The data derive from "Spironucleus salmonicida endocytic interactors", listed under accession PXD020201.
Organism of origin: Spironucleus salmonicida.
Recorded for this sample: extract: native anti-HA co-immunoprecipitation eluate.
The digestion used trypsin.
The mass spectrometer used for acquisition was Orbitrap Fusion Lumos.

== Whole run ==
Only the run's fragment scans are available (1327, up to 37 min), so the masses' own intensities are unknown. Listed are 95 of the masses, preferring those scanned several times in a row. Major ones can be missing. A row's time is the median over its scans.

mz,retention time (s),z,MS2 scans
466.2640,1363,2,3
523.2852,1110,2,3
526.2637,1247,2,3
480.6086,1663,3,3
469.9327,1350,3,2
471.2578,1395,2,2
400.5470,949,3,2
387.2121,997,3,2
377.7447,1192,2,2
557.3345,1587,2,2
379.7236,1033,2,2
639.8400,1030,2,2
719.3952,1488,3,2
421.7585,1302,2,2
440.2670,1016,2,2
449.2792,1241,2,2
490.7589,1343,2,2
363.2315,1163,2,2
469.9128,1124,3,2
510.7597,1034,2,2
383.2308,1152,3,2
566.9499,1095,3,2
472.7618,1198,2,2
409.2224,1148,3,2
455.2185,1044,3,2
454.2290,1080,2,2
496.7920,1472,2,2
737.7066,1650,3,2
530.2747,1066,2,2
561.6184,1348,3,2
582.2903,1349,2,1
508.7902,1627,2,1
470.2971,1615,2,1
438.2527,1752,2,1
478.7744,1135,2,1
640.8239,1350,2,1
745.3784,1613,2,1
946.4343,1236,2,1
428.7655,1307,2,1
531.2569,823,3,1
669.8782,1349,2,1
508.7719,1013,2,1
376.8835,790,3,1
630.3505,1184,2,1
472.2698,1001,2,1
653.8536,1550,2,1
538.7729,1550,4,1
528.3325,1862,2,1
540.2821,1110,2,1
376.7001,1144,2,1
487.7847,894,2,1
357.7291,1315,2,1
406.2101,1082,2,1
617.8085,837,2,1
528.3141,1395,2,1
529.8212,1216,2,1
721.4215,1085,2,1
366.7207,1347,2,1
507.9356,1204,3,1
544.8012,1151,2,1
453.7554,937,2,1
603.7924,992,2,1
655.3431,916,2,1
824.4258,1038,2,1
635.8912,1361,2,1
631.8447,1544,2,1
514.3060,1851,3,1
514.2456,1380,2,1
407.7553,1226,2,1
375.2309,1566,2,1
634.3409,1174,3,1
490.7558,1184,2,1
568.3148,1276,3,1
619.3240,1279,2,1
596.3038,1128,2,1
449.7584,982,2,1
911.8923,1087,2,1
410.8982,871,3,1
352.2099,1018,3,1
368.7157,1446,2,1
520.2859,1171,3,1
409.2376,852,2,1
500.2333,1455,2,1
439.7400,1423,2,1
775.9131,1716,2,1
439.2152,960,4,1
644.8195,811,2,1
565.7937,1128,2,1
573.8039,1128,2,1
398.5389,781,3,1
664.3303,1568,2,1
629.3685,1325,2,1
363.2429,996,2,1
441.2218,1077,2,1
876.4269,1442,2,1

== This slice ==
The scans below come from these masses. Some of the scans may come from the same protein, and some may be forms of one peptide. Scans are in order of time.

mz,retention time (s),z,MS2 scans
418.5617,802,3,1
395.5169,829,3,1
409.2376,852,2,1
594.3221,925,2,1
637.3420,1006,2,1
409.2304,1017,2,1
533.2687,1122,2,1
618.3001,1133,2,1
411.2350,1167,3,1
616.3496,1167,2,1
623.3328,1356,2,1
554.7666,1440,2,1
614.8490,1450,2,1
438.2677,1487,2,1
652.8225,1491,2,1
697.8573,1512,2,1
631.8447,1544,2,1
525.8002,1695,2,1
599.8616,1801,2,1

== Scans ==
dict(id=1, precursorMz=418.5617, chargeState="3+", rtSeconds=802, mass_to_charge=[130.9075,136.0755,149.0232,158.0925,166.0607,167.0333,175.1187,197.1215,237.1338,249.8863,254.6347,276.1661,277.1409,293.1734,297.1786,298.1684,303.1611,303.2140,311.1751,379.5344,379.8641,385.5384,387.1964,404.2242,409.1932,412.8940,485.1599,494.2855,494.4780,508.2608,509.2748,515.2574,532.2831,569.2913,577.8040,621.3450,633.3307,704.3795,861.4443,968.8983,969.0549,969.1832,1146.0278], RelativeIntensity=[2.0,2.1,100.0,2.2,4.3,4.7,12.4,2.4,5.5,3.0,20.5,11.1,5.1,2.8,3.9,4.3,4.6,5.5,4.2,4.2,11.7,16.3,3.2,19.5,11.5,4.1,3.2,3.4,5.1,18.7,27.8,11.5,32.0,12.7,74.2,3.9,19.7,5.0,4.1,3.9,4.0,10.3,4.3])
Proposed sequence: VHRDITQQTR
Est. probability: 99%
Annotation: 158.0925 = y1-NH3, 175.1187 = y1, 197.1215 = b3²⁺, 237.1338 = b2, 254.6347 = b4²⁺, 276.1661 = y2, 311.1751 = b5²⁺, 385.5384 = y9³⁺, 387.1964 = y3-NH3, 404.2242 = y3, 409.1932 = internal-HRD, 508.2608 = b4, 509.2748 = y8²⁺, 515.2574 = y4-NH3, 532.2831 = y4, 569.2913 = y9-NH3²⁺, 577.8040 = y9²⁺, 621.3450 = b5, 633.3307 = y5, 704.3795 = b6-H2O, 861.4443 = y7

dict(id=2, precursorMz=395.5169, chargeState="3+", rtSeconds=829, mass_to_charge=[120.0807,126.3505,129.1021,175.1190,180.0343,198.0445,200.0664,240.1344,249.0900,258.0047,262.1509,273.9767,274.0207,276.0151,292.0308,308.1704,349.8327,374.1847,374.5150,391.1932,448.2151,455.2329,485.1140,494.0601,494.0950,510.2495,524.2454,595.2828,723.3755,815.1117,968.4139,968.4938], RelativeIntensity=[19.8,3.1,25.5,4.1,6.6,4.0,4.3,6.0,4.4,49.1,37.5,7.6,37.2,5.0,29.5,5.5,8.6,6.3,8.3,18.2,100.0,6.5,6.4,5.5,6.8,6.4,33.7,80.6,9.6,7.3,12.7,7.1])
Proposed sequence: M[Oxidation]EGQKFGESR
Est. probability: 99%
Annotation: 120.0807 = imm(F), 175.1190 = y1, 249.0900 = a2, 262.1509 = y2, 374.1847 = prec-CH4SO³⁺, 391.1932 = y3, 448.2151 = y4, 510.2495 = y9-H2O²⁺, 595.2828 = y5, 723.3755 = y6

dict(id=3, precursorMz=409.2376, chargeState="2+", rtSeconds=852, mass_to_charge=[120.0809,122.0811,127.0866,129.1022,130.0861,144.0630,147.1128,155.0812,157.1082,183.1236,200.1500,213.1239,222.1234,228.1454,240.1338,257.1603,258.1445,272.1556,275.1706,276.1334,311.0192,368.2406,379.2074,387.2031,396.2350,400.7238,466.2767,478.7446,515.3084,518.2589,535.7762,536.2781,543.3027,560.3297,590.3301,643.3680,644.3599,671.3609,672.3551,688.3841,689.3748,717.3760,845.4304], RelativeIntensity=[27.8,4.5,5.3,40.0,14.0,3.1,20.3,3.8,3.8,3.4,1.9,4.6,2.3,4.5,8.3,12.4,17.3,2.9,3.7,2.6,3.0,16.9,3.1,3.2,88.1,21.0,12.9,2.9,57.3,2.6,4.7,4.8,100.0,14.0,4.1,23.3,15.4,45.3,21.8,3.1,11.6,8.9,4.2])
Proposed sequence: RAPAFQK
Est. probability: 90%
Annotation: 120.0809 = imm(F), 129.1022 = y1-H2O, 130.0861 = y1-NH3, 147.1128 = y1, 200.1500 = a2, 228.1454 = b2, 240.1338 = internal-APA, 257.1603 = y2-H2O, 258.1445 = y2-NH3, 272.1556 = b5²⁺, 275.1706 = y2, 276.1334 = internal-FQ, 368.2406 = a4, 379.2074 = b4-NH3, 387.2031 = internal-APAF, 396.2350 = b4, 400.7238 = prec-NH3²⁺, 515.3084 = a5, 543.3027 = b5, 590.3301 = y5, 643.3680 = a6, 671.3609 = b6

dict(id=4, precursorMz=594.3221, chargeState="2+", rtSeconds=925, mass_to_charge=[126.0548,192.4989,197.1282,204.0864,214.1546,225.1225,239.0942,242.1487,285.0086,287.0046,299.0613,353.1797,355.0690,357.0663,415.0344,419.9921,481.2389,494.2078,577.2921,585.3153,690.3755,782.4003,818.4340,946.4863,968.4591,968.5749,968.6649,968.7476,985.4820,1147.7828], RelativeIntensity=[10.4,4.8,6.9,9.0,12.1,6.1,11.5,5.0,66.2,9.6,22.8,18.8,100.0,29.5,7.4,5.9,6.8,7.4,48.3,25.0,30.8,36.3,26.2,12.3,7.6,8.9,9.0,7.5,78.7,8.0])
Proposed sequence: QLQQISQQSK
Est. probability: 90%
Annotation: 214.1546 = a2, 225.1225 = b2-NH3, 242.1487 = b2, 353.1797 = b3-NH3, 481.2389 = b4-NH3, 577.2921 = y5, 585.3153 = prec-H2O²⁺, 690.3755 = y6, 818.4340 = y7, 946.4863 = y8

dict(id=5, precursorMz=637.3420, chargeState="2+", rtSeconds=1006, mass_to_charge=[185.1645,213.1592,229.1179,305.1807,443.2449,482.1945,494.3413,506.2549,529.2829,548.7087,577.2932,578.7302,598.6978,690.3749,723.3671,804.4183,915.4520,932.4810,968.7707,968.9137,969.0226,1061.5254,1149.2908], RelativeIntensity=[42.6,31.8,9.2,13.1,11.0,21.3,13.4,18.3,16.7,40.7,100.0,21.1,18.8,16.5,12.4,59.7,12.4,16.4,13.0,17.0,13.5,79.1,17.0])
Proposed sequence: LVEQNIASNGTK
Est. probability: 99%
Annotation: 185.1645 = a2, 213.1592 = b2, 229.1179 = internal-VE, 305.1807 = y3, 506.2549 = y5, 577.2932 = y6, 690.3749 = y7, 804.4183 = y8, 915.4520 = y9-NH3, 932.4810 = y9, 1061.5254 = y10

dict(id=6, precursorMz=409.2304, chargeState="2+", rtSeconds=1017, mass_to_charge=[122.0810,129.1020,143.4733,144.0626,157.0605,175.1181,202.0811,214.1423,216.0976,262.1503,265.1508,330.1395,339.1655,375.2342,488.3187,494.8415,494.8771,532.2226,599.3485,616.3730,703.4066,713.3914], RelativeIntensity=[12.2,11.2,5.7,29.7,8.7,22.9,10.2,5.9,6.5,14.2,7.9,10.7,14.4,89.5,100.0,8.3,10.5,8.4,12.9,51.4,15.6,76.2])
Proposed sequence: NSQLLSR
Est. probability: 99%
Annotation: 175.1181 = y1, 202.0811 = b2, 216.0976 = internal-SQ, 262.1503 = y2, 330.1395 = b3, 375.2342 = y3, 488.3187 = y4, 599.3485 = y5-NH3, 616.3730 = y5, 703.4066 = y6

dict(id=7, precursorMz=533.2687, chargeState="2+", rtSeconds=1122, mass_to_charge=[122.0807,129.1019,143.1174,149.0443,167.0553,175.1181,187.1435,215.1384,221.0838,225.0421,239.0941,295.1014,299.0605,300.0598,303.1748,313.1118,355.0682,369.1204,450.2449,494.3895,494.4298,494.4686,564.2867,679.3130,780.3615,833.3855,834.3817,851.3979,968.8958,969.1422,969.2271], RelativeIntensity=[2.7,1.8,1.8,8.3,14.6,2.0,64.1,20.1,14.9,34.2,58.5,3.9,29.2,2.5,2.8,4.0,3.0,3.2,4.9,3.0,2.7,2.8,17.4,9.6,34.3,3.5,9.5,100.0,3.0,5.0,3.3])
Proposed sequence: TLATDNFQR
Est. probability: 99%
Annotation: 175.1181 = y1, 187.1435 = a2, 215.1384 = b2, 303.1748 = y2, 450.2449 = y3, 564.2867 = y4, 679.3130 = y5, 780.3615 = y6, 833.3855 = y7-H2O, 851.3979 = y7

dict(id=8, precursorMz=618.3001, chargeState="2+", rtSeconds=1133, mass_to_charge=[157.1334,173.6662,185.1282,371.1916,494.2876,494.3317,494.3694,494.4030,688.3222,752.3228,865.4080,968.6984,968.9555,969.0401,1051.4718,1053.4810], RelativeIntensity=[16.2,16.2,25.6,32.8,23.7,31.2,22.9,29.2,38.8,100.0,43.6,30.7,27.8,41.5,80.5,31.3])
Proposed sequence: IAGEISDVM[Oxidation]ER
Est. probability: 90%
Annotation: 157.1334 = a2, 185.1282 = b2, 371.1916 = b4, 688.3222 = y6-CH4SO, 752.3228 = y6, 865.4080 = y7, 1051.4718 = y9

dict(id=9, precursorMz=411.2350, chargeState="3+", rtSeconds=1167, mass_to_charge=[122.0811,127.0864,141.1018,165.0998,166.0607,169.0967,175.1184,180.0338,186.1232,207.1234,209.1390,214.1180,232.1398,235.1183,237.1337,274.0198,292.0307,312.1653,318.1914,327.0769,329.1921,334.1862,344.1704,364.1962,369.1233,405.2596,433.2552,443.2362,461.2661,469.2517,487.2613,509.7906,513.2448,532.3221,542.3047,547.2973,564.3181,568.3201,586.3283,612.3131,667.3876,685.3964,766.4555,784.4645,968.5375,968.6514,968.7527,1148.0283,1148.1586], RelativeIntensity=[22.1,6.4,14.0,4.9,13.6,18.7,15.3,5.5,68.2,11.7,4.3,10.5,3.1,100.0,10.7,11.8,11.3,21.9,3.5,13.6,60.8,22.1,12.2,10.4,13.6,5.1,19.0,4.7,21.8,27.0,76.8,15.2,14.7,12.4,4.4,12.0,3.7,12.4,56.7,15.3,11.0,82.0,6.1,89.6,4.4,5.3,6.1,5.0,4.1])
Proposed sequence: NVPHVVVGTPGR
Est. probability: 99%
Annotation: 165.0998 = y3²⁺, 175.1184 = y1, 186.1232 = a2, 207.1234 = internal-PH-CO, 209.1390 = internal-HV-CO, 214.1180 = b2, 232.1398 = y2, 235.1183 = internal-PH, 237.1337 = internal-HV, 312.1653 = y3-NH3, 329.1921 = y3, 334.1862 = internal-VPH, 433.2552 = internal-VPHV, 461.2661 = y9²⁺, 469.2517 = y5-H2O, 487.2613 = y5, 509.7906 = y10²⁺, 532.3221 = internal-PHVVV, 547.2973 = b5, 568.3201 = y6-H2O, 586.3283 = y6, 667.3876 = y7-H2O, 685.3964 = y7, 766.4555 = y8-H2O, 784.4645 = y8

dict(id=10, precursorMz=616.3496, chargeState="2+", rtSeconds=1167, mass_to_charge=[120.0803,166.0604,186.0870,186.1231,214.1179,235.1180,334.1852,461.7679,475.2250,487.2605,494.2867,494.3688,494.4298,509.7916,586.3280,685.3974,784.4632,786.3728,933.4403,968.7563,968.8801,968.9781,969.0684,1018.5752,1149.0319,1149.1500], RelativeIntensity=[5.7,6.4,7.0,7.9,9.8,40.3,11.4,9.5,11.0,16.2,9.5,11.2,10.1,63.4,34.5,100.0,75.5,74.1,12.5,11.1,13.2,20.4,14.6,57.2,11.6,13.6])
Same neutral mass as scan 9, in a different charge state and at about the same time. The peaks in common include scan 9's b2, y5, y6, y7, y8 and y10²⁺.
Proposed sequence: NVPHVVVGTPGR
Est. probability: 90%
Annotation: 186.1231 = a2, 214.1179 = b2, 235.1180 = internal-PH, 334.1852 = internal-VPH, 487.2605 = y5, 509.7916 = y10²⁺, 586.3280 = y6, 685.3974 = y7, 784.4632 = y8, 1018.5752 = y10

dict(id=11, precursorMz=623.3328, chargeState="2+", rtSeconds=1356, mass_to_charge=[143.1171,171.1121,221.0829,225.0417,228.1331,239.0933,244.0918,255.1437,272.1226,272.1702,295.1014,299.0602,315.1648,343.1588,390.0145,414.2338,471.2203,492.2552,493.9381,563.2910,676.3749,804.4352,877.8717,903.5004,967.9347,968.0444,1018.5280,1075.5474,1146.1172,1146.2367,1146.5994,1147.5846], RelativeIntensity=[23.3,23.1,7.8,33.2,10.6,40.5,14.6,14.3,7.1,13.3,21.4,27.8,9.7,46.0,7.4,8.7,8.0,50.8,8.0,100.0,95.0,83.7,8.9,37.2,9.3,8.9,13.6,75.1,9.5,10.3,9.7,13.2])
Proposed sequence: VAGDVQLAGYPR
Est. probability: 99%
Annotation: 143.1171 = a2, 171.1121 = b2, 228.1331 = b3, 244.0918 = internal-AGD, 255.1437 = y2-NH3, 272.1226 = internal-GDV, 272.1702 = y2, 315.1648 = a4, 343.1588 = b4, 492.2552 = y4, 563.2910 = y5, 676.3749 = y6, 804.4352 = y7, 903.5004 = y8, 1018.5280 = y9, 1075.5474 = y10

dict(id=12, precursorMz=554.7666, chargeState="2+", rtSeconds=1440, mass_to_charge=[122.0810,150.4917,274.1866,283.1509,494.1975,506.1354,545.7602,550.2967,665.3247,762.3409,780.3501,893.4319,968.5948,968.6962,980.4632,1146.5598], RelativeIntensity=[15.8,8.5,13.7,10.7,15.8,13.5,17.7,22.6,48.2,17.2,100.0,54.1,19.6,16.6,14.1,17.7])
Proposed sequence: QSLDDFEVR
Est. probability: 99%
Annotation: 274.1866 = y2, 545.7602 = prec-H2O²⁺, 550.2967 = y4, 665.3247 = y5, 762.3409 = y6-H2O, 780.3501 = y6, 893.4319 = y7, 980.4632 = y8

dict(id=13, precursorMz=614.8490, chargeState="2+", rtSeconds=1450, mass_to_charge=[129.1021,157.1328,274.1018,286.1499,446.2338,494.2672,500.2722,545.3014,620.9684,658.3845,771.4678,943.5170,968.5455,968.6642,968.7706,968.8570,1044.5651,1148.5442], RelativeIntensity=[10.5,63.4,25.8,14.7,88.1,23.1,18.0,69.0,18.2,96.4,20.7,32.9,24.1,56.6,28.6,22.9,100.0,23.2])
Proposed sequence: AITGDILVGNQK
Est. probability: 99%
Annotation: 129.1021 = y1-H2O, 157.1328 = a2, 274.1018 = internal-TGD, 446.2338 = y4, 545.3014 = y5, 658.3845 = y6, 771.4678 = y7, 943.5170 = y9, 1044.5651 = y10

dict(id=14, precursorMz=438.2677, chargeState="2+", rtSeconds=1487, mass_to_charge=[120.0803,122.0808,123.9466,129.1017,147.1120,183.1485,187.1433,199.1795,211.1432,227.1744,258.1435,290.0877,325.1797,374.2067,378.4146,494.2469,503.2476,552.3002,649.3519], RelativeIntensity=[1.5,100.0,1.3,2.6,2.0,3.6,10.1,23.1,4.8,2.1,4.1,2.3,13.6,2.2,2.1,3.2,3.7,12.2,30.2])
Proposed sequence: LIPLYEK
Est. probability: 50%
Annotation: 129.1017 = y1-H2O, 147.1120 = y1, 199.1795 = a2, 227.1744 = b2, 258.1435 = y2-H2O, 325.1797 = y5²⁺, 374.2067 = internal-PLY, 503.2476 = internal-PLYE, 552.3002 = y4, 649.3519 = y5

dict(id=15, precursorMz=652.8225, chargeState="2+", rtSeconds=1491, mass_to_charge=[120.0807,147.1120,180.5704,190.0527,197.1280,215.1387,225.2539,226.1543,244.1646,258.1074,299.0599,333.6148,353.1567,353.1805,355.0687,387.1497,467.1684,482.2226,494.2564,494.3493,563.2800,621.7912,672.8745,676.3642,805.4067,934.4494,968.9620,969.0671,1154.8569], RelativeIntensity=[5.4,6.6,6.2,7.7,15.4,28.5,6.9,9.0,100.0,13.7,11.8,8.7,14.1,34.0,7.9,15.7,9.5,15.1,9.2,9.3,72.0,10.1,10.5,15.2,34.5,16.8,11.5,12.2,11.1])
Proposed sequence: ELQEEIGFDPK
Est. probability: 99%
Annotation: 120.0807 = imm(F), 147.1120 = y1, 215.1387 = a2, 226.1543 = y2-H2O, 244.1646 = y2, 258.1074 = internal-QE, 353.1805 = b3-H2O, 387.1497 = internal-QEE, 482.2226 = b4-H2O, 563.2800 = y5, 676.3642 = y6, 805.4067 = y7, 934.4494 = y8

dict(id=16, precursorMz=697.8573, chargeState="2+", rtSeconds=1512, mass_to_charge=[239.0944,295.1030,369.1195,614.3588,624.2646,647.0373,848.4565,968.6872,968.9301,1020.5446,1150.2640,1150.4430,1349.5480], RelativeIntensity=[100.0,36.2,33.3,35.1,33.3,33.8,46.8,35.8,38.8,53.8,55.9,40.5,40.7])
Proposed sequence: INM[Oxidation]ATFSPLGATR
Est. probability: 90%
Annotation: 614.3588 = y6, 848.4565 = y8, 1020.5446 = y10

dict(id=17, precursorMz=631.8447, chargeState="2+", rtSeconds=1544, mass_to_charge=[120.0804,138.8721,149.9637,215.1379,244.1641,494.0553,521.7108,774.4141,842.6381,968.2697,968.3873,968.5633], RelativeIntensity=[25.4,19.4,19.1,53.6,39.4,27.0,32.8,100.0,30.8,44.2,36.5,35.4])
Proposed sequence: EIFVVQM[Oxidation]GVPK
Est. probability: 45%
Annotation: 120.0804 = imm(F), 215.1379 = a2, 244.1641 = y2, 774.4141 = y7

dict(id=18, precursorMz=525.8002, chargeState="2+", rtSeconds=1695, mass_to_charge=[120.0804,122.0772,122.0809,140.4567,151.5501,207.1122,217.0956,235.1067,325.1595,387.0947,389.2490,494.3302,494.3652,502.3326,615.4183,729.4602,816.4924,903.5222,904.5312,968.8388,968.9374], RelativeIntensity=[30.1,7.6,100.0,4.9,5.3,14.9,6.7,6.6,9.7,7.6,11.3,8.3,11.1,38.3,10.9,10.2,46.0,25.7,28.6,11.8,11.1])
Proposed sequence: FSSNLLTLR
Est. probability: 99%
Annotation: 120.0804 = imm(F), 207.1122 = a2, 217.0956 = b2-H2O, 235.1067 = b2, 389.2490 = y3, 502.3326 = y4, 615.4183 = y5, 729.4602 = y6, 816.4924 = y7, 903.5222 = y8, 904.5312 = y8+i

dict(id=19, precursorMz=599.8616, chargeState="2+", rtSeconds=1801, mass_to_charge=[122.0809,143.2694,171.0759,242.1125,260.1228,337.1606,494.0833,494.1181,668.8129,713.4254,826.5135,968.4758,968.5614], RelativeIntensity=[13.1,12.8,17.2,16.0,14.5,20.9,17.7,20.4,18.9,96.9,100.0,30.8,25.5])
Proposed sequence: TSALLINLTPR
Est. probability: 90%
Annotation: 171.0759 = b2-H2O, 242.1125 = b3-H2O, 260.1228 = b3, 713.4254 = b7, 826.5135 = b8

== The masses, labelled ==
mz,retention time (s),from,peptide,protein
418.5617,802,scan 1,VHRDITQQTR,NADH pyrophosphatase (V6LC08)
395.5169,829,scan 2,M[Oxidation]EGQKFGESR,Uncharacterized protein (V6LYB9)
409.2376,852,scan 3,RAPAFQK,Ribosomal protein S13 (V6LQJ8)
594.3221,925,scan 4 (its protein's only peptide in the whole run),QLQQISQQSK,Uncharacterized protein (V6LRC3) (rests on one peptide)
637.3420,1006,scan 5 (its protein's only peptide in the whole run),LVEQNIASNGTK,ABC transporter family protein (V6LNH0) (rests on one peptide)
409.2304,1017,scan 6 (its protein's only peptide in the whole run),NSQLLSR,Kinase (V6LA98) (rests on one peptide)
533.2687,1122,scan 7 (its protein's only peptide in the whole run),TLATDNFQR,TBC domain-containing protein (V6LDY2) (rests on one peptide)
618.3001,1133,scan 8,IAGEISDVM[Oxidation]ER,Uncharacterized protein (V6LK79)
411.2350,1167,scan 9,NVPHVVVGTPGR,Eukaryotic translation initiation factor 4A (V6LU48)
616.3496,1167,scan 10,NVPHVVVGTPGR,Eukaryotic translation initiation factor 4A (V6LU48)
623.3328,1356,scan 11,VAGDVQLAGYPR,Acyltransferase domain protein (S5UK97)
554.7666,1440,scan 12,QSLDDFEVR,Uncharacterized protein (V6LK79)
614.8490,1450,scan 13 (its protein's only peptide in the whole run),AITGDILVGNQK,Mo25 family protein (V6LL18) (rests on one peptide)
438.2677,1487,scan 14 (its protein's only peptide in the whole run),LIPLYEK (only a guess),"Myb-like DNA-binding domain-containing protein (V6LP79), if the peptide is right (rests on one peptide)"
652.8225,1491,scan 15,ELQEEIGFDPK,NADH pyrophosphatase (V6LC08)
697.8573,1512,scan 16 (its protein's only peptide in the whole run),INM[Oxidation]ATFSPLGATR,Ribosomal protein S8 (V6LX76) (rests on one peptide)
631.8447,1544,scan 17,EIFVVQM[Oxidation]GVPK (only a guess),"Acyltransferase domain protein (S5UK97), if the peptide is right"
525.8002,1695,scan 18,FSSNLLTLR,Uncharacterized protein (V6LYB9)
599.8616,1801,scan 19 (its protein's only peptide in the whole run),TSALLINLTPR,Uncharacterized protein (V6LN13) (rests on one peptide)

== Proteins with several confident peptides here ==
- Scans 1 and 15: 2 peptides of NADH pyrophosphatase (SS50377_18591, V6LC08). These scans cover residues 18-27 and 202-212 of its 306 residues.
- Scans 2 and 18: 2 peptides of Uncharacterized protein (SS50377_11105, V6LYB9). These scans cover residues 112-120 and 211-220 of its 279 residues.
- Scans 8 and 12: 2 peptides of Uncharacterized protein (SS50377_14975, V6LK79). These scans cover residues 129-137 and 156-166 of its 233 residues.